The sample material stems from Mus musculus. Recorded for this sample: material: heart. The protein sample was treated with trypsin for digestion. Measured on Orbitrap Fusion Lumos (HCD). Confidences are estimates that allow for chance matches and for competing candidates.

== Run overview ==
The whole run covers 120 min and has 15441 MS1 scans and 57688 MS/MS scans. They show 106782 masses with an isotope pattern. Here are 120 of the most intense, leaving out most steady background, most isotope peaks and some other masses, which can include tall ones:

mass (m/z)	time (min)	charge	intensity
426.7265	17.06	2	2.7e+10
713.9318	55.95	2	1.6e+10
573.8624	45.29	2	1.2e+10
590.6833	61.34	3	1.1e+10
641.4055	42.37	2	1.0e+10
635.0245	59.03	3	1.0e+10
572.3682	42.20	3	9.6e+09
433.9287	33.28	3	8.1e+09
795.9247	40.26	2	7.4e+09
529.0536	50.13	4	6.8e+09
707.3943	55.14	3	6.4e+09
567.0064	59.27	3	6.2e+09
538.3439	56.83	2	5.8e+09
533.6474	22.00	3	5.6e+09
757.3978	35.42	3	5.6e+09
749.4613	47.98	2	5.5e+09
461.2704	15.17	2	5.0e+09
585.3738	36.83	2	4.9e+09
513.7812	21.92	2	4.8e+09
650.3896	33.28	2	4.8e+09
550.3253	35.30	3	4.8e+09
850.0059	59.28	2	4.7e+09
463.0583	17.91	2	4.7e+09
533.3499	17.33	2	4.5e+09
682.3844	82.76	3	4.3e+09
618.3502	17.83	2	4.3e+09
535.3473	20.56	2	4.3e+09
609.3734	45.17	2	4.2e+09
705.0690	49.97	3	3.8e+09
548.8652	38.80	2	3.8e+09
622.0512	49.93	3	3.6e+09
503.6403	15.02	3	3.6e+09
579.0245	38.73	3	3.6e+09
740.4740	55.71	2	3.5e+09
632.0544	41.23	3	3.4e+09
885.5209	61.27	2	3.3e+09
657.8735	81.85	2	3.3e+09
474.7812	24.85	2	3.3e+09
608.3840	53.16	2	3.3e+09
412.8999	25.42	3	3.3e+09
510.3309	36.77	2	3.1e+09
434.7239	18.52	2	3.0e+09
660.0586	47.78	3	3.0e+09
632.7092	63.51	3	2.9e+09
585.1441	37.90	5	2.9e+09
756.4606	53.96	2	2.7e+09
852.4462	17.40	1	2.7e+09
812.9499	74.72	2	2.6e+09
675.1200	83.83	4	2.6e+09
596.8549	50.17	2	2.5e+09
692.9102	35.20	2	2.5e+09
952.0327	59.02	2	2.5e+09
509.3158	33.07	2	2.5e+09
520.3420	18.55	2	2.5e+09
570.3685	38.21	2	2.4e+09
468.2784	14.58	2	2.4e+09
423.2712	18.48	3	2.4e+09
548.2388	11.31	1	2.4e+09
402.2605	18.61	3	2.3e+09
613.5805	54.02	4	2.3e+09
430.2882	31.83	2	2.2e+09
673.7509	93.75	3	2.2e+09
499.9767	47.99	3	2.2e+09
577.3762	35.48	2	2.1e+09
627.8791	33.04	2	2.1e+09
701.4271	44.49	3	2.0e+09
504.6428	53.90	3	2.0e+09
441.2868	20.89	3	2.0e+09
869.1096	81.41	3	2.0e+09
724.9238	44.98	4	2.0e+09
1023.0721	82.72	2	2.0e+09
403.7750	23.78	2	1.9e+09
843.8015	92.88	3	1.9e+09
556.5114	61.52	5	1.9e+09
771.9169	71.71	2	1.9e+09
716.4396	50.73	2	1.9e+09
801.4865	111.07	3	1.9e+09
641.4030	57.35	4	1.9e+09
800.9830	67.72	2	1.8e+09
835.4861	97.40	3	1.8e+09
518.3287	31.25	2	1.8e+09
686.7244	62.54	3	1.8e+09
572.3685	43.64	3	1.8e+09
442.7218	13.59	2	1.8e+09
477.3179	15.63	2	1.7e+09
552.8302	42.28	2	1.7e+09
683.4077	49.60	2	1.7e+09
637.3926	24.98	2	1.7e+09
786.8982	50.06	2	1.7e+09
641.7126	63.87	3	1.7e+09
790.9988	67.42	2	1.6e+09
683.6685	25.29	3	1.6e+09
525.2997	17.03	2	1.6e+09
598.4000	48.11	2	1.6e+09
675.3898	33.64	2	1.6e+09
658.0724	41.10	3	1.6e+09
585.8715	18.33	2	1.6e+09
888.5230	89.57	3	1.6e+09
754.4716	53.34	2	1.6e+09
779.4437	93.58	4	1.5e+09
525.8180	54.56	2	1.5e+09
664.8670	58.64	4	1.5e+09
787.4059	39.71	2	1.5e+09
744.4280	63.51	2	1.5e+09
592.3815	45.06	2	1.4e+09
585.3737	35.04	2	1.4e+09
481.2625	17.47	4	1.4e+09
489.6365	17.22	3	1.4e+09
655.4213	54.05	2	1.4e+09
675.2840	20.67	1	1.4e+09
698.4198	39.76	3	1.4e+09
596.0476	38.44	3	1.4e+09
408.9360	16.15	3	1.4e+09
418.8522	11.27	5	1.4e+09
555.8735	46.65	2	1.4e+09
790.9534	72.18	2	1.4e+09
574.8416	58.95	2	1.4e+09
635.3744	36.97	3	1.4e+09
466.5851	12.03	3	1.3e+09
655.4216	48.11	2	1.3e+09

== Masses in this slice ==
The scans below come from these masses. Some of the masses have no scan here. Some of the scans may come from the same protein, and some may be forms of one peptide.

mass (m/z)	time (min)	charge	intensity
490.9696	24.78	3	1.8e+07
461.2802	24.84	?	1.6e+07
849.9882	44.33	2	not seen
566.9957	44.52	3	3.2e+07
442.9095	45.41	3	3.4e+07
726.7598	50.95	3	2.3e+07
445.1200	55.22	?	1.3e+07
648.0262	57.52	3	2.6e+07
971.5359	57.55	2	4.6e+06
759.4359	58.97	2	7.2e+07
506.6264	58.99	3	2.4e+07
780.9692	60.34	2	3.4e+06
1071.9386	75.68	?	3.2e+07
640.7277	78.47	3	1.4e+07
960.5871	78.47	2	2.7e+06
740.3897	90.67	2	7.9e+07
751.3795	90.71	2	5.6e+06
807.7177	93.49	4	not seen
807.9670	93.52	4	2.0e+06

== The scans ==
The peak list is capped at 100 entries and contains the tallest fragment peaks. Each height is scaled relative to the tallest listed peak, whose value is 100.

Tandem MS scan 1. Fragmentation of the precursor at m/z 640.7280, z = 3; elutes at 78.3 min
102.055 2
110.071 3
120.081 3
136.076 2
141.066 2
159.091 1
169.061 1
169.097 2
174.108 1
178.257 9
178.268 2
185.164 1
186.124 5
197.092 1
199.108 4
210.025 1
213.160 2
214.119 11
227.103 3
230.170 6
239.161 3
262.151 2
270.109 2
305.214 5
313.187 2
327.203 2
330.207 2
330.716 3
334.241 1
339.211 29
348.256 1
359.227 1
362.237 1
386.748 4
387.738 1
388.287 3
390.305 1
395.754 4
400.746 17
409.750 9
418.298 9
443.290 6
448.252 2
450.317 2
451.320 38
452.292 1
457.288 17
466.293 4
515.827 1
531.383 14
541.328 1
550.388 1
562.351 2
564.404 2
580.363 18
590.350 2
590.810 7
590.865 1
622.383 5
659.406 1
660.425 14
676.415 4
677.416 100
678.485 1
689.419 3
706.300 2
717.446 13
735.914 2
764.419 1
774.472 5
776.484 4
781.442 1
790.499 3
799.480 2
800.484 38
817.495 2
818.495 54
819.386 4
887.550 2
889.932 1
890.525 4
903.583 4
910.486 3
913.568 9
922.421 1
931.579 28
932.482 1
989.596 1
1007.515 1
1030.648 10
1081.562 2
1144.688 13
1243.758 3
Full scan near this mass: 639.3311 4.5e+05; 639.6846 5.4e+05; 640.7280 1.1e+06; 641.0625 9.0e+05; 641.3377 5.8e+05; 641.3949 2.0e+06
Top candidate: [TMTpro]-LLEGTIVNVPEK[TMTpro] (confidence 99%)
Assignments:
mz,ion
102.055,imm E
185.164,internal IV-CO
186.124,internal VN-CO
199.108,internal PE-CO
213.160,internal IV
214.119,internal VN
227.103,internal PE
305.214,intact tag
313.187,internal VNV
327.203,internal IVN
330.207,y3-H2O 2+
339.211,y3 2+
390.305,a1
418.298,b1
451.320,y1
531.383,b2
562.351,y2-H2O
580.363,y2
659.406,y3-H2O
660.425,b3
677.416,y3
717.446,b4
776.484,y4
790.499,a5
800.484,b5-H2O
818.495,b5
890.525,y5
903.583,a6
913.568,b6-H2O
931.579,b6
989.596,y6
1030.648,b7
1144.688,b8
1243.758,b9

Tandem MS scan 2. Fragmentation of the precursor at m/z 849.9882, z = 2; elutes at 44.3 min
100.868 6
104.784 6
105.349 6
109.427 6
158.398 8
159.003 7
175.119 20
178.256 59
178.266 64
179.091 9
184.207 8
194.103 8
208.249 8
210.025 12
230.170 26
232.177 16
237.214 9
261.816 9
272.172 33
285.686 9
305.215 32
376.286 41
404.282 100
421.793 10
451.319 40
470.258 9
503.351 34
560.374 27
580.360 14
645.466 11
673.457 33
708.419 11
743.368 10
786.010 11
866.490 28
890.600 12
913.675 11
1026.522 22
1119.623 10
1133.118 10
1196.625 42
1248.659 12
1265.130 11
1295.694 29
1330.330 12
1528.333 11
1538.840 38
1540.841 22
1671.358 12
Top candidate: [TMTpro]-VVGIC[Carbamidomethyl]GTQEK[TMTpro] (confidence 99%)
Assignments:
mz,ion
305.215,intact tag
376.286,a1
404.282,b1
451.319,y1
503.351,b2
560.374,b3
580.360,y2
645.466,a4
673.457,b4
708.419,y3
866.490,y5
1026.522,y6
1119.623,b8
1196.625,y8
1248.659,b9
1295.694,y9

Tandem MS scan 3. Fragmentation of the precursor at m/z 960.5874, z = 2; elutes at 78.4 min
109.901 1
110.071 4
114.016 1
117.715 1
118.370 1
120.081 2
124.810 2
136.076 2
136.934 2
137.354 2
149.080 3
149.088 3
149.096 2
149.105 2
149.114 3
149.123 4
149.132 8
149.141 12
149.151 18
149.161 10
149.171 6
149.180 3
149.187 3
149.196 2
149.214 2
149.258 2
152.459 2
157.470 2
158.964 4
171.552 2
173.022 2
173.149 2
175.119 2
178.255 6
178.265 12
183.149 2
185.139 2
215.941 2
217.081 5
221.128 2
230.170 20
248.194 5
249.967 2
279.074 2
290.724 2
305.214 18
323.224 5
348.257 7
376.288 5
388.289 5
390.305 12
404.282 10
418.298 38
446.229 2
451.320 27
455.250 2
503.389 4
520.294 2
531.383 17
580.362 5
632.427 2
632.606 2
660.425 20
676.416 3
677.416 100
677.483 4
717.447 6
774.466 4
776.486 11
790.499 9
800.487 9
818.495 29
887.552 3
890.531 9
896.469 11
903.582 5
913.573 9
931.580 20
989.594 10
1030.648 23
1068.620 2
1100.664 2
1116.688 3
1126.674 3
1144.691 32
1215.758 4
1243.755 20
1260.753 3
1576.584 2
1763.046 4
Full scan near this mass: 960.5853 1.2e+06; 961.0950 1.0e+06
The same neutral mass as scan 1, in a different charge state and at about the same time. Recurring here: scan 1's b8, b9, y1, y2, y3, y4, y5 and y6.
Top candidate: [TMTpro]-LLEGTIVNVPEK[TMTpro] (confidence 99%)
Assignments:
mz,ion
305.214,intact tag
390.305,a1
418.298,b1
451.320,y1
503.389,a2
531.383,b2
580.362,y2
632.427,a3
660.425,b3
677.416,y3
717.447,b4
776.486,y4
790.499,a5
800.487,b5-H2O
818.495,b5
890.531,y5
903.582,a6
913.573,b6-H2O
931.580,b6
989.594,y6
1030.648,b7
1116.688,a8
1126.674,b8-H2O
1144.691,b8
1215.758,a9
1243.755,b9
1260.753,y9

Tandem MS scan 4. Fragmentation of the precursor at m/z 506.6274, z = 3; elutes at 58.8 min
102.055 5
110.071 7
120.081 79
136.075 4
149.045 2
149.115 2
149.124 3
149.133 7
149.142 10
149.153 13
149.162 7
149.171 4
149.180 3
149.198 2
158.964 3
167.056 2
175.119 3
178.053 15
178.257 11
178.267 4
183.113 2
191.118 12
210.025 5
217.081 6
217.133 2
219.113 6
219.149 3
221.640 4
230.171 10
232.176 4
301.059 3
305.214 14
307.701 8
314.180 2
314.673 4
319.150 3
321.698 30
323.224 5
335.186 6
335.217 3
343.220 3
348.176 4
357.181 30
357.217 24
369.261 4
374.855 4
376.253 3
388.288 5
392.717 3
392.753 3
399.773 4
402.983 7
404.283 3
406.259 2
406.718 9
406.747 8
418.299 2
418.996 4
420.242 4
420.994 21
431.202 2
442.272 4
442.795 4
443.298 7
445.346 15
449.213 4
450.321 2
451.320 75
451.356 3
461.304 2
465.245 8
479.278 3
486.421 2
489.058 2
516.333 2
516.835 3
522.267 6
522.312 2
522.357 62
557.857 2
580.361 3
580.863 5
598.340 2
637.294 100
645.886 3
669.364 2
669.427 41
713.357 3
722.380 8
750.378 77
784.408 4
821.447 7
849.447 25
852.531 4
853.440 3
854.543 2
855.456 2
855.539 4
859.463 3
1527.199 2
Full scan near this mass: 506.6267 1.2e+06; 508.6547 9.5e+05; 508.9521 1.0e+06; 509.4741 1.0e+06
Top candidate: [TMTpro]-C[Carbamidomethyl]GDLVFAK[TMTpro] (confidence 99%)
Assignments:
mz,ion
120.081,imm F
191.118,internal FA-CO
219.113,internal FA
305.214,intact tag
335.217,y3 2+
451.320,y1
465.245,b1
522.267,b2
522.357,y2
637.294,b3
669.427,y3
722.380,a4
750.378,b4
821.447,a5
849.447,b5

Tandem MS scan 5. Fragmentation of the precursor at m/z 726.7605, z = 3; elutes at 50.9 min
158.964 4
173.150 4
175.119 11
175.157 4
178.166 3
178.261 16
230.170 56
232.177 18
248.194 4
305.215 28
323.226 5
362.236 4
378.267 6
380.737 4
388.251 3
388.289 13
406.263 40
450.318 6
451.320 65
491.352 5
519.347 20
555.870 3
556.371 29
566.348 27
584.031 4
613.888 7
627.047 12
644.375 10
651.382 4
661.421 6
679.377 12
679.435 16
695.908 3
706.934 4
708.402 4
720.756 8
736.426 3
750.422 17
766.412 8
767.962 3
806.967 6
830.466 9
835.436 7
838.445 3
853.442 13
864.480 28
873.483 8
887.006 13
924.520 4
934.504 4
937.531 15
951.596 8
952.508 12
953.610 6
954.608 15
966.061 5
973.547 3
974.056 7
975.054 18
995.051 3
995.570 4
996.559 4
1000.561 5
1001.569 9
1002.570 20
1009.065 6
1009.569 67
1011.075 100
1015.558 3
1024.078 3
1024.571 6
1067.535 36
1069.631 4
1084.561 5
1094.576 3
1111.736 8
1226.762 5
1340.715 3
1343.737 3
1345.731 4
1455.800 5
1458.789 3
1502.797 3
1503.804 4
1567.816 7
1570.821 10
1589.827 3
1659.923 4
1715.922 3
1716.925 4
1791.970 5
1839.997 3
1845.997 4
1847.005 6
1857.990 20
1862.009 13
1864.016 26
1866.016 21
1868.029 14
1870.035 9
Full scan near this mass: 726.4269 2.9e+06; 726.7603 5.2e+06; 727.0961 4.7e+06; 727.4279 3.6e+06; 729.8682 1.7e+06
Top candidate: [TMTpro]-TIC[Carbamidomethyl]SSVDK[TMTpro]LDK[TMTpro] (confidence 99%)
Assignments:
mz,ion
305.215,intact tag
378.267,a1
406.263,b1
451.320,y1
491.352,a2
519.347,b2
556.371,y4 2+
566.348,y2
613.888,y5 2+
651.382,a3
661.421,y3-H2O
679.377,b3
679.435,y3
706.934,y7 2+
720.756,precursor-H2O 3+
750.422,b8 2+
766.412,b4
806.967,b9 2+
830.466,y9 2+
835.436,b5-H2O
853.442,b5
864.480,b10 2+
887.006,y10 2+
924.520,a6
934.504,b6-H2O
952.508,b6
1067.535,b7
1111.736,y4
1226.762,y5
1659.923,y9

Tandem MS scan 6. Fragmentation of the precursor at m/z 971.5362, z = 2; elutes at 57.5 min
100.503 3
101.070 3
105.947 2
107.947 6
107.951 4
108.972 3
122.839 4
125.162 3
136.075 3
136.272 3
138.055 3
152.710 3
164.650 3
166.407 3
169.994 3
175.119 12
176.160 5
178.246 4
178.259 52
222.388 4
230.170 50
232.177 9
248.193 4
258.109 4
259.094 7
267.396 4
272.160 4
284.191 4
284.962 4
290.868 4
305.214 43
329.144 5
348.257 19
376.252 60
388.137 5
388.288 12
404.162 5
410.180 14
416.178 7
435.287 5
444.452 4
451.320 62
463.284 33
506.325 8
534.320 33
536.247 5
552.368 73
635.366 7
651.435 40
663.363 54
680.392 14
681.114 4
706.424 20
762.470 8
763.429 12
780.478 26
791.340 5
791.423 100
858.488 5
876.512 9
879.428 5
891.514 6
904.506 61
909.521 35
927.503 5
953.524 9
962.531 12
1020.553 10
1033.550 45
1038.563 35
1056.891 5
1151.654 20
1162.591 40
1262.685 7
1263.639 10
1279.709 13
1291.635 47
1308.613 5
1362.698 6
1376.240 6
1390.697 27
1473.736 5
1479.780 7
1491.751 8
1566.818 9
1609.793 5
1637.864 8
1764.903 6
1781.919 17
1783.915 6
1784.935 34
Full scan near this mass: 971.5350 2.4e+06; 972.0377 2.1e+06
Top candidate: [TMTpro]-ASAEQIEEEVTK[TMTpro] (confidence 99%)
Assignments:
mz,ion
101.070,imm Q
258.109,internal EQ
259.094,internal EE
305.214,intact tag
329.144,internal AEQ
348.257,a1
376.252,b1
388.137,internal EEE
416.178,internal SAEQ
435.287,a2
451.320,y1
463.284,b2
506.325,a3
534.320,b3
552.368,y2
635.366,a4
651.435,y3
663.363,b4
762.470,y4-H2O
763.429,a5
780.478,y4
791.423,b5
876.512,a6
891.514,y5-H2O
904.506,b6
909.521,y5
962.531,precursor-H2O 2+
1020.553,y6-H2O
1033.550,b7
1038.563,y6
1151.654,y7
1162.591,b8
1262.685,y8-NH3
1263.639,a9
1279.709,y8
1291.635,b9
1390.697,b10
1473.736,b11-H2O
1479.780,y10
1491.751,b11
1566.818,y11

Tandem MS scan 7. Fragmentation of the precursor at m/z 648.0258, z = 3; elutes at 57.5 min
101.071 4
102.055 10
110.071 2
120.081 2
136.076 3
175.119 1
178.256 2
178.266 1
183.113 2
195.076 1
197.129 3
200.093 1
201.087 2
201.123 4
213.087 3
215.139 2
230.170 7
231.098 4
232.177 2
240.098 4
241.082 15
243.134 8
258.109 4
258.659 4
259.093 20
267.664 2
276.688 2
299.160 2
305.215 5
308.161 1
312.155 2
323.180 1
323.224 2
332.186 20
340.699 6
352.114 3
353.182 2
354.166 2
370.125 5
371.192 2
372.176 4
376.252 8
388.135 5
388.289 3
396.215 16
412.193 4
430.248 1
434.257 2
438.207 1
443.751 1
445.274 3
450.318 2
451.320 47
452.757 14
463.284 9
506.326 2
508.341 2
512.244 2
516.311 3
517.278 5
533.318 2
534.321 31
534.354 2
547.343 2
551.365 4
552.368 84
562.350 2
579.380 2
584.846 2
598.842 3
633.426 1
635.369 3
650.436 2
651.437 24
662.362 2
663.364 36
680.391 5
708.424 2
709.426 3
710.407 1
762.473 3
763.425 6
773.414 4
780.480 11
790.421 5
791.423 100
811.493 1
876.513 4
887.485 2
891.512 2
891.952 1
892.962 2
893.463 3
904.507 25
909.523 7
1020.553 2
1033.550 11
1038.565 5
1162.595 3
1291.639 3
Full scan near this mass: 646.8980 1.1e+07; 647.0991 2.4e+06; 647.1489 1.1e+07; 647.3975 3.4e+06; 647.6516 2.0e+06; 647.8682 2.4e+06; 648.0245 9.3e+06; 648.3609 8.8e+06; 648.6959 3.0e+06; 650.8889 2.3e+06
Same neutral mass as scan 6, in a different charge state and at about the same time. Shared peaks include that scan's b8, b9, y1, y2, y3, y4, y5 and y6.
Top candidate: [TMTpro]-ASAEQIEEEVTK[TMTpro] (confidence 99%)
Assignments:
mz,ion
101.071,imm Q
102.055,imm E
183.113,internal VT-H2O
201.087,internal AE
201.123,internal VT
215.139,internal IE-CO
231.098,internal EE-CO
240.098,internal EQ-H2O
241.082,internal EE-H2O
243.134,internal IE
258.109,internal EQ
259.093,internal EE
276.688,y2 2+
305.215,intact tag
353.182,internal EQI-H2O
354.166,internal IEE-H2O
370.125,internal EEE-H2O
371.192,internal EQI
372.176,internal IEE
376.252,b1
388.135,internal EEE
445.274,b2-H2O
451.320,y1
463.284,b2
506.326,a3
516.311,b3-H2O
534.321,b3
534.354,y2-H2O
552.368,y2
633.426,y3-H2O
635.369,a4
651.437,y3
663.364,b4
762.473,y4-H2O
763.425,a5
773.414,b5-H2O
780.480,y4
791.423,b5
876.513,a6
887.485,b6-NH3
891.512,y5-H2O
904.507,b6
909.523,y5
1020.553,y6-H2O
1033.550,b7
1038.565,y6
1162.595,b8
1291.639,b9

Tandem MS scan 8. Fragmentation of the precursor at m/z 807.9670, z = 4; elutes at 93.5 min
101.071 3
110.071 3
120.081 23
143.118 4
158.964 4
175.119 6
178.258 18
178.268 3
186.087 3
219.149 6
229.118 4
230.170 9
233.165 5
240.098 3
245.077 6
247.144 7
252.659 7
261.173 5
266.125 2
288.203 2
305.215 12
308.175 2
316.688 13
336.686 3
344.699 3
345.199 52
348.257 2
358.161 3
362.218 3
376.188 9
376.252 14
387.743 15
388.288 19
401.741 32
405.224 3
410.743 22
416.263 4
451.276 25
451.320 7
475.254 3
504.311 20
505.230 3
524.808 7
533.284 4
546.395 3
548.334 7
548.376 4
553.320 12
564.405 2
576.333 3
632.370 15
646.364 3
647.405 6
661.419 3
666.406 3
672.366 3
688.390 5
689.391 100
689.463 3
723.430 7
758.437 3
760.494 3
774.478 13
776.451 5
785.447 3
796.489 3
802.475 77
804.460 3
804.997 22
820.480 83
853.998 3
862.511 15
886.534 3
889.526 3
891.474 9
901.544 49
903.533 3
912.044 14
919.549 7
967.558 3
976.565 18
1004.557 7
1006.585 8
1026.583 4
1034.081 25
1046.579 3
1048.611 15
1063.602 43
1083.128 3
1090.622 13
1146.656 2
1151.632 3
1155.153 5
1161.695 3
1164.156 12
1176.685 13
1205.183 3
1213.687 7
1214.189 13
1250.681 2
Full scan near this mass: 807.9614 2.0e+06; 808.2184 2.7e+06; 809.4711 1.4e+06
Top candidate: [TMTpro]-AQQGIVFLDEVDK[TMTpro]IGSVPGIHQLR via the M+1 peak (confidence 99%)
Assignments:
mz,ion
101.071,imm Q
110.071,imm H
120.081,imm F
175.119,y1
186.087,internal QG
219.149,internal VF-CO
229.118,internal LD
245.077,internal DE
247.144,internal VF
266.125,internal HQ
288.203,y2
305.215,intact tag
348.257,a1
358.161,internal LDE
362.218,y6 2+
376.188,internal FLD
376.252,b1
405.224,internal PGIH
410.743,y7 2+
416.263,y3
475.254,internal VFLD
504.311,b2
505.230,internal FLDE
533.284,internal PGIHQ
546.395,internal K[TMTpro]I
548.334,internal DK[TMTpro]
553.320,y4
632.370,b3
646.364,internal PGIHQL
647.405,internal VDK[TMTpro]
661.419,internal DK[TMTpro]I
666.406,y5
672.366,b4-NH3
689.391,b4
723.430,y6
760.494,internal VDK[TMTpro]I
774.478,a5
776.451,internal EVDK[TMTpro]
785.447,b5-NH3
796.489,y12-NH3 2+
802.475,b5
804.997,y12 2+
820.480,y7
853.998,y13-NH3 2+
862.511,y13 2+
901.544,b6
903.533,y14-NH3 2+
912.044,y14 2+
919.549,y8
967.558,y15-H2O 2+
976.565,y15 2+
1006.585,y9
1026.583,b13 2+
1034.081,y16 2+
1046.579,y10-NH3
1048.611,b7
1063.602,y10
1083.128,b14 2+
1090.622,y17 2+
1155.153,b16 2+
1161.695,b8
1164.156,y18 2+
1176.685,y11
1205.183,y19-NH3 2+
1213.687,y19 2+
1214.189,y19 2+ M+1

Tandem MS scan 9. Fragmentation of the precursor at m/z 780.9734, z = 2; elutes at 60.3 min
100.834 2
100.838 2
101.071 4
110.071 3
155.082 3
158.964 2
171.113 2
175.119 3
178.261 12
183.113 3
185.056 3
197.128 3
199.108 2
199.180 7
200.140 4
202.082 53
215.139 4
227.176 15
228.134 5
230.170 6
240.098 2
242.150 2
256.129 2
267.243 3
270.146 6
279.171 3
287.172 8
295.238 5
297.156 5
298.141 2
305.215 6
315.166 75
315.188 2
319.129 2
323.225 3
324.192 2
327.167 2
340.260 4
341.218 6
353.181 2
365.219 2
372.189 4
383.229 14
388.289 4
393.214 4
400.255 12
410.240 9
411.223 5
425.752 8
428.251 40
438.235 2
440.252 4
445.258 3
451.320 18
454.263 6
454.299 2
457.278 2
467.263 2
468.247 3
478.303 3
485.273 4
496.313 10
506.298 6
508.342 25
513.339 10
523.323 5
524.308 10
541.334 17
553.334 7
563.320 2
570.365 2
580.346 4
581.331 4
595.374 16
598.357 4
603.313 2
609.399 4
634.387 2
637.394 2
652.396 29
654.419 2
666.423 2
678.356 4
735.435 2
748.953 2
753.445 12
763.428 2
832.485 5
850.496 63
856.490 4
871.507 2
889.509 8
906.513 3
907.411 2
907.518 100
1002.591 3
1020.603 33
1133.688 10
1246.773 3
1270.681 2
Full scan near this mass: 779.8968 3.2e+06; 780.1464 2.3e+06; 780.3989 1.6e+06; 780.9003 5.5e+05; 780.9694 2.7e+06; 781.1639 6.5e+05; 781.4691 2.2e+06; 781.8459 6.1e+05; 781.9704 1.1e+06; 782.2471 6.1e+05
Top candidate: SNILLLGPTGSGK[TMTpro] (confidence 90%)
Assignments:
mz,ion
155.082,internal GP
171.113,internal LG
185.056,b2-NH3
199.108,internal PT
199.180,internal IL-CO
200.140,internal NI-CO
202.082,b2
227.176,internal IL
228.134,internal NI
256.129,internal GPT
287.172,a3
297.156,b3-H2O
298.141,b3-NH3
305.215,intact tag
315.166,b3
340.260,internal ILL
341.218,internal NIL
400.255,a4
410.240,b4-H2O
411.223,b4-NH3
425.752,y6 2+
428.251,b4
445.258,y7-H2O 2+
451.320,y1
454.263,y7 2+
508.342,y2
513.339,a5
523.323,b5-H2O
524.308,b5-NH3
541.334,b5
595.374,y3
634.387,y4-H2O
637.394,b6-NH3
652.396,y4
654.419,b6
735.435,y5-H2O
753.445,y5
832.485,y6-H2O
850.496,y6
889.509,y7-H2O
907.518,y7
1002.591,y8-H2O
1020.603,y8
1133.688,y9
1246.773,y10

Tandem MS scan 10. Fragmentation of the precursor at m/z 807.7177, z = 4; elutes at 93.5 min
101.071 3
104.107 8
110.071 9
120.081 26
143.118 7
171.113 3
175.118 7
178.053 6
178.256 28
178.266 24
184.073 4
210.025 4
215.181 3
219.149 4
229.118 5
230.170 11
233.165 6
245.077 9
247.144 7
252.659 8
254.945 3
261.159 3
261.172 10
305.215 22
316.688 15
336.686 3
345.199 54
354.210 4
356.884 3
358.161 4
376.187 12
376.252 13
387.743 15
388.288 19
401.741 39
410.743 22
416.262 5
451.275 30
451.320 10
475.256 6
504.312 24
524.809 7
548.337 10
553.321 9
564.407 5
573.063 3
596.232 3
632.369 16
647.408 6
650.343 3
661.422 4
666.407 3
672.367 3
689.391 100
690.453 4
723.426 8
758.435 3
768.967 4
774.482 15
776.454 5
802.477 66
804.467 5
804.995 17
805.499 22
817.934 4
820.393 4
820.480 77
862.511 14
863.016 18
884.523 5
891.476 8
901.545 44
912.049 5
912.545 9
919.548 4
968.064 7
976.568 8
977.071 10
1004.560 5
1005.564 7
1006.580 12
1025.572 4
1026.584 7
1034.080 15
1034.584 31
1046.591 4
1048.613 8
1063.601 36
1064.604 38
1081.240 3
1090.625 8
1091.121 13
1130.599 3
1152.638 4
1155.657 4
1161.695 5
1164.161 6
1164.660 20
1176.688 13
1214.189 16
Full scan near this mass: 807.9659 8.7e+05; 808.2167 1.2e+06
Top candidate: [TMTpro]-AQQGIVFLDEVDK[TMTpro]IGSVPGIHQLR (confidence 99%)
Assignments:
mz,ion
101.071,imm Q
110.071,imm H
120.081,imm F
143.118,internal GI-CO
171.113,internal GI
175.118,y1
219.149,internal VF-CO
229.118,internal LD
233.165,internal FL-CO
245.077,internal DE
247.144,internal VF
261.159,internal FL
305.215,intact tag
358.161,internal LDE
376.187,internal FLD
376.252,b1
410.743,y7 2+
416.262,y3
475.256,internal VFLD
504.312,b2
548.337,internal DK[TMTpro]
553.321,y4
632.369,b3
647.408,internal VDK[TMTpro]
661.422,internal DK[TMTpro]I
666.407,y5
672.367,b4-NH3
689.391,b4
723.426,y6
774.482,a5
776.454,internal EVDK[TMTpro]
802.477,b5
804.995,y12 2+
805.499,y12 2+ M+1
820.480,y7
862.511,y13 2+
863.016,y13 2+ M+1
884.523,b6-NH3
901.545,b6
912.049,y14 2+
912.545,y14 2+ M+1
919.548,y8
976.568,y15 2+
977.071,y15 2+ M+1
1006.580,y9
1025.572,y16-NH3 2+
1026.584,b13 2+
1034.080,y16 2+
1034.584,y16 2+ M+1
1048.613,b7
1063.601,y10
1064.604,y10 M+1
1090.625,y17 2+
1091.121,y17 2+ M+1
1161.695,b8
1164.161,y18 2+
1176.688,y11

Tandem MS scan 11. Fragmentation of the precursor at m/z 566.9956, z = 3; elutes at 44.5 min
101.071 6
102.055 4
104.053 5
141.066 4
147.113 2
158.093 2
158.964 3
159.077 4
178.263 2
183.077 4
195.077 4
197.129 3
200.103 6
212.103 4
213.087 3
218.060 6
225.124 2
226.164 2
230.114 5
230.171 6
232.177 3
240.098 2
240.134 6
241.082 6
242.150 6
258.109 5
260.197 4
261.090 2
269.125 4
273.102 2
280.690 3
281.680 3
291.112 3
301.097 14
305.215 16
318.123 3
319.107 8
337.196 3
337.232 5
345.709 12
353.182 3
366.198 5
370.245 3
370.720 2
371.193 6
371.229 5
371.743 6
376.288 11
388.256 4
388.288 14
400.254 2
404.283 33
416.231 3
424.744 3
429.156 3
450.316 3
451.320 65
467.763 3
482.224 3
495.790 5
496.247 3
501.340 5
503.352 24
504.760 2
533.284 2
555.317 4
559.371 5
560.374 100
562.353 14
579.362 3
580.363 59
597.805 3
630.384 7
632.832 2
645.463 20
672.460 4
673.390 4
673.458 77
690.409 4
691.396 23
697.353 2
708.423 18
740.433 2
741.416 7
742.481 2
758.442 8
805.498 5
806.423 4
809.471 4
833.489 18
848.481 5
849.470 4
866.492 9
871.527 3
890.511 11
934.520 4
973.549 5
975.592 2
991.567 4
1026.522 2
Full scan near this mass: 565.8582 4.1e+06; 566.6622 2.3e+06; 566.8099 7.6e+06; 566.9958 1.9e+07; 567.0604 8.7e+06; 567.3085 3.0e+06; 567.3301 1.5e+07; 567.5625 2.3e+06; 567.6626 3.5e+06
Same neutral mass as scan 2, at another charge and at about the same time. Shared peaks include scan 2's b2, b3, b4, y1, y2, y3, y5 and y6.
Top candidate: [TMTpro]-VVGIC[Carbamidomethyl]GTQEK[TMTpro] (confidence 99%)
Assignments:
mz,ion
101.071,imm Q
102.055,imm E
141.066,internal GT-H2O
159.077,internal GT
212.103,internal TQ-H2O
218.060,internal C[Carbamidomethyl]G
226.164,y1 2+
230.114,internal TQ
240.098,internal QE-H2O
258.109,internal QE
281.680,y2-H2O 2+
301.097,internal C[Carbamidomethyl]GT-H2O
305.215,intact tag
319.107,internal C[Carbamidomethyl]GT
345.709,y3-H2O 2+
376.288,a1
404.283,b1
424.744,y5-H2O 2+
451.320,y1
503.352,b2
504.760,y6-H2O 2+
560.374,b3
562.353,y2-H2O
580.363,y2
645.463,a4
673.458,b4
690.409,y3-H2O
691.396,y3-NH3
708.423,y3
805.498,a5
809.471,y4
833.489,b5
848.481,y5-H2O
849.470,y5-NH3
866.492,y5
890.511,b6
973.549,b7-H2O
991.567,b7
1026.522,y6

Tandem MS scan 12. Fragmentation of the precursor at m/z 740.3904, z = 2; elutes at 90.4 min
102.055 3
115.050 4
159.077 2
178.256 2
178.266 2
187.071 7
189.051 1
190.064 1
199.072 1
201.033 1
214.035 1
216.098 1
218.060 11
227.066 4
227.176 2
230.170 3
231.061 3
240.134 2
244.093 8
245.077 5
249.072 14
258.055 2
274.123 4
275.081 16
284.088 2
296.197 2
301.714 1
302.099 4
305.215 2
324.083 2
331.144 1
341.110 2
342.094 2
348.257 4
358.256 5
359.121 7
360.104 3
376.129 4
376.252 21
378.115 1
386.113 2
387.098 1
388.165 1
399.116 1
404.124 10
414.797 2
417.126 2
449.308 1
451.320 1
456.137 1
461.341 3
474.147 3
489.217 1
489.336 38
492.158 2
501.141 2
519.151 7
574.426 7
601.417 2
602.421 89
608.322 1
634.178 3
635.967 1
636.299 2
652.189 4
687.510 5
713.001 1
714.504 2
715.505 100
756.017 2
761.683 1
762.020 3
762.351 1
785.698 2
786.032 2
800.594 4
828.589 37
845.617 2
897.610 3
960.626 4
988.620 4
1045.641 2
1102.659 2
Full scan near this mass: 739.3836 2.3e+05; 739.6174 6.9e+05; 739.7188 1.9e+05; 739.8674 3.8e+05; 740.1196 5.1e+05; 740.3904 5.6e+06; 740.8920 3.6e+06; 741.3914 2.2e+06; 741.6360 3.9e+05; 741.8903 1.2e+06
Top candidate: [TMTpro]-ALLLLC[Carbamidomethyl]GGEDD (confidence 99%)
Assignments:
mz,ion
102.055,imm E
115.050,internal GG
159.077,internal GE-CO
187.071,internal GE
190.064,internal C[Carbamidomethyl]G-CO
218.060,internal C[Carbamidomethyl]G
227.066,internal ED-H2O
227.176,internal LL
231.061,y2-H2O
244.093,internal GGE
245.077,internal ED
249.072,y2
274.123,internal LC[Carbamidomethyl]
275.081,internal C[Carbamidomethyl]GG
284.088,internal GED-H2O
302.099,internal GED
305.215,intact tag
331.144,internal LC[Carbamidomethyl]G
348.257,a1
359.121,internal GGED
360.104,y3-H2O
376.252,b1
378.115,y3
388.165,internal LC[Carbamidomethyl]GG
404.124,internal C[Carbamidomethyl]GGE
417.126,y4-H2O
461.341,a2
474.147,y5-H2O
489.336,b2
492.158,y5
574.426,a3
602.421,b3
634.178,y6-H2O
652.189,y6
687.510,a4
715.505,b4
800.594,a5
828.589,b5
960.626,a6
988.620,b6
1045.641,b7
1102.659,b8

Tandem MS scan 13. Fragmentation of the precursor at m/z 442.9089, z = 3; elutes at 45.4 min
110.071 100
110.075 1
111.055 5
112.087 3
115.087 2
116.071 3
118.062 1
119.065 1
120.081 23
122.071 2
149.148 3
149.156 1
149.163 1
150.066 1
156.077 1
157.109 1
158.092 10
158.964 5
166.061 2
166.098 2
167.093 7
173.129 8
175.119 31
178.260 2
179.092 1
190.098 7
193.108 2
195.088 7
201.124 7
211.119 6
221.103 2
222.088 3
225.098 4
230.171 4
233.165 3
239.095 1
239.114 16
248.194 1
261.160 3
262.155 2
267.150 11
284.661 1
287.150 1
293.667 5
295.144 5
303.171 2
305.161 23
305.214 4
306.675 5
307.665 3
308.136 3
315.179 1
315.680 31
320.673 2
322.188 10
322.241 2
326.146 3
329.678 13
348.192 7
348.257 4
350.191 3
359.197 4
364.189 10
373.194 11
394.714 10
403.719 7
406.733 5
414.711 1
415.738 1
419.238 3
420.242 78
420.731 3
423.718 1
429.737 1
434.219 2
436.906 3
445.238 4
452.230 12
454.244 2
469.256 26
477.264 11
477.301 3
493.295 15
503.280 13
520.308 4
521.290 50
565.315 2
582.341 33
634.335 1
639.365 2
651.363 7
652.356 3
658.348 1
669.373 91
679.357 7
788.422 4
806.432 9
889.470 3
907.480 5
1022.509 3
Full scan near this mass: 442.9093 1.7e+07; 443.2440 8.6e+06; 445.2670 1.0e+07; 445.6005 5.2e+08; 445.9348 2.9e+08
Top candidate: [TMTpro]-DTHSLFFR (confidence 99%)
Assignments:
mz,ion
110.071,imm H
112.087,imm R-NH3
120.081,imm F
157.109,y1-H2O
158.092,y1-NH3
173.129,internal SL-CO
175.119,y1
201.124,internal SL
211.119,internal TH-CO
221.103,internal TH-H2O
225.098,internal HS
233.165,internal LF-CO
239.114,internal TH
261.160,internal LF
267.150,internal FF-CO
295.144,internal FF
305.161,y2-NH3
305.214,intact tag
308.136,internal THS-H2O
320.673,b3-H2O 2+
322.188,y2
326.146,internal THS
329.678,b3 2+
348.192,internal SLF
364.189,b4-H2O 2+
373.194,b4 2+
394.714,y6-H2O 2+
403.719,y6 2+
420.242,b1
420.731,b5-H2O 2+
429.737,b5 2+
436.906,precursor-H2O 3+
445.238,y7-H2O 2+
452.230,y3-NH3
454.244,y7 2+
469.256,y3
493.295,a2
521.290,b2
565.315,y4-NH3
582.341,y4
651.363,y5-H2O
658.348,b3
669.373,y5
788.422,y6-H2O
806.432,y6
889.470,y7-H2O
907.480,y7

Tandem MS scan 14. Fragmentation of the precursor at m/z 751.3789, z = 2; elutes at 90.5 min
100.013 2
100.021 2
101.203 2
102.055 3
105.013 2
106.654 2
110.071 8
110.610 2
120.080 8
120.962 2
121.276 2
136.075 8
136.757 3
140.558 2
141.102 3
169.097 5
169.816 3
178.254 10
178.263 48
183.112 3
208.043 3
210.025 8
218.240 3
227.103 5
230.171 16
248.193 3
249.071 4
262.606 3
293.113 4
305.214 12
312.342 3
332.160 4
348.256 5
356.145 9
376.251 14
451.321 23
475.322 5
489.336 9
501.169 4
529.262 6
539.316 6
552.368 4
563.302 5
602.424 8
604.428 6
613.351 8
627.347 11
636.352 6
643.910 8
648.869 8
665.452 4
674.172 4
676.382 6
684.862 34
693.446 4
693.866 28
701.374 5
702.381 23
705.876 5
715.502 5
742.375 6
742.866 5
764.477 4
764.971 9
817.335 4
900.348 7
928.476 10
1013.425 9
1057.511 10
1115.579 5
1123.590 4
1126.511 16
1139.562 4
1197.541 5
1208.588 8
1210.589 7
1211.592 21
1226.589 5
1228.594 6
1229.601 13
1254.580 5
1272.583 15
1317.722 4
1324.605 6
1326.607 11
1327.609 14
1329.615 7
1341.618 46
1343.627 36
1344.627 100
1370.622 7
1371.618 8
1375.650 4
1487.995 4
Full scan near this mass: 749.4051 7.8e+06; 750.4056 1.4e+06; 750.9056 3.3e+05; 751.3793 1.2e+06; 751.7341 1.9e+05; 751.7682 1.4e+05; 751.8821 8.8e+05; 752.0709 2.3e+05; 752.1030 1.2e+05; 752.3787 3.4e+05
Top candidate: [TMTpro]-ALLLLC[Carbamidomethyl]GGEDD and a sodium ion in place of a proton (+21.982 Da), position not fixed by the fragments (confidence 40%) / another sequence or form (confidence 60%)
Assignments:
mz,ion
249.071,y2
305.214,intact tag
348.256,a1
376.251,b1
489.336,b2
602.424,b3
674.172,y6
715.502,b4
742.375,precursor-H2O 2+
742.866,precursor-NH3 2+
900.348,y8
1013.425,y9
1126.511,y10

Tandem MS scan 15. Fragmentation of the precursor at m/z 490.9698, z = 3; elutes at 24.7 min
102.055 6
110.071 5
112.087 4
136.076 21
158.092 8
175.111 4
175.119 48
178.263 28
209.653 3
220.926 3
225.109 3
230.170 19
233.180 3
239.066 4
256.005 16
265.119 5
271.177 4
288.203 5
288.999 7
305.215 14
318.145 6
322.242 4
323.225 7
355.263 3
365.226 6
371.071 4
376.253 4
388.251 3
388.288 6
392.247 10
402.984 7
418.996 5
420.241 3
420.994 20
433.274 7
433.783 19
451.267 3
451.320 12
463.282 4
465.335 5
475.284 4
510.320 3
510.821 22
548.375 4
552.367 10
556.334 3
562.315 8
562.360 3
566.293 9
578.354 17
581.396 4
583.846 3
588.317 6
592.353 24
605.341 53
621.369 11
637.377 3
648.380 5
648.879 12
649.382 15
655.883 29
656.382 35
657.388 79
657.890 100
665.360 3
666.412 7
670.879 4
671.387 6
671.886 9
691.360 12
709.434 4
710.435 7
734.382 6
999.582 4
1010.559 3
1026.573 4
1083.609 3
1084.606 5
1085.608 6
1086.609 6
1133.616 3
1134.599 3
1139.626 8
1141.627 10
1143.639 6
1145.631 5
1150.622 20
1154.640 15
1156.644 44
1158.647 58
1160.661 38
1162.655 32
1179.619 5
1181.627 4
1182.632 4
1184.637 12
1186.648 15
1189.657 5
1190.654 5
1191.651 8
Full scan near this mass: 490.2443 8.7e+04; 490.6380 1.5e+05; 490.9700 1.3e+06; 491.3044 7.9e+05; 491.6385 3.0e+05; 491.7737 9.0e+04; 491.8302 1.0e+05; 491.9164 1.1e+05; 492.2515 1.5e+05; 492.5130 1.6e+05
Top candidate: [TMTpro]-K[TMTpro]EPGYIR (confidence 95%)
Assignments:
mz,ion
102.055,imm E
112.087,imm R-NH3
136.076,imm Y
158.092,y1-NH3
175.119,y1
271.177,y2-NH3
288.203,y2
305.215,intact tag
433.783,b2 2+
451.267,y3
510.821,b4 2+
588.317,y5-NH3
592.353,b5 2+
605.341,y5
734.382,y6

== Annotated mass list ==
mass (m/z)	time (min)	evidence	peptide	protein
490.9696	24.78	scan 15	[TMTpro]-K[TMTpro]EPGYIR	Clpx
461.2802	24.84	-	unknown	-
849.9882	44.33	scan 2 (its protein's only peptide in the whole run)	[TMTpro]-VVGIC[Carbamidomethyl]GTQEK[TMTpro]	Ptgr2 (rests on one peptide)
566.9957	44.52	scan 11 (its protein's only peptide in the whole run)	[TMTpro]-VVGIC[Carbamidomethyl]GTQEK[TMTpro]	Ptgr2 (rests on one peptide)
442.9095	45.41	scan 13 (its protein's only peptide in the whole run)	[TMTpro]-DTHSLFFR	Ddost (rests on one peptide)
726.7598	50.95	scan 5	[TMTpro]-TIC[Carbamidomethyl]SSVDK[TMTpro]LDK[TMTpro]	Hars1
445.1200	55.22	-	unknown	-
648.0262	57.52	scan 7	[TMTpro]-ASAEQIEEEVTK[TMTpro]	Hars1
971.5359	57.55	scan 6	[TMTpro]-ASAEQIEEEVTK[TMTpro]	Hars1
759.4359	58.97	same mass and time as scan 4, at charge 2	[TMTpro]-C[Carbamidomethyl]GDLVFAK[TMTpro]	Hdgf
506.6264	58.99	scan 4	[TMTpro]-C[Carbamidomethyl]GDLVFAK[TMTpro]	Hdgf
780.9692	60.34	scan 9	SNILLLGPTGSGK[TMTpro]	Clpx
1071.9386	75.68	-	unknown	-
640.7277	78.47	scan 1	[TMTpro]-LLEGTIVNVPEK[TMTpro]	Clpx
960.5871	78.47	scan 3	[TMTpro]-LLEGTIVNVPEK[TMTpro]	Clpx
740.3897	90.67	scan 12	[TMTpro]-ALLLLC[Carbamidomethyl]GGEDD	Anxa5
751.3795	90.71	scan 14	[TMTpro]-ALLLLC[Carbamidomethyl]GGEDD with a sodium ion in place of a proton (+21.982 Da); the site is not settled (only a guess)	Anxa5, if the peptide is right
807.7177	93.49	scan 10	[TMTpro]-AQQGIVFLDEVDK[TMTpro]IGSVPGIHQLR	Clpx
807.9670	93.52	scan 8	[TMTpro]-AQQGIVFLDEVDK[TMTpro]IGSVPGIHQLR via the M+1 peak	Clpx

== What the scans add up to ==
- Scans 1, 3, 8, 9, 10 and 15: 4 peptides of ATP-dependent clpX-like chaperone, mitochondrial (Clpx, Q9JHS4). These scans cover residues 288-300, 351-374, 388-399 and 599-605 of its 634 residues.
- Scans 5, 6 and 7: 2 peptides of Histidine--tRNA ligase, cytoplasmic (Hars1, Q61035). These scans cover residues 26-37 and 233-243 of its 509 residues.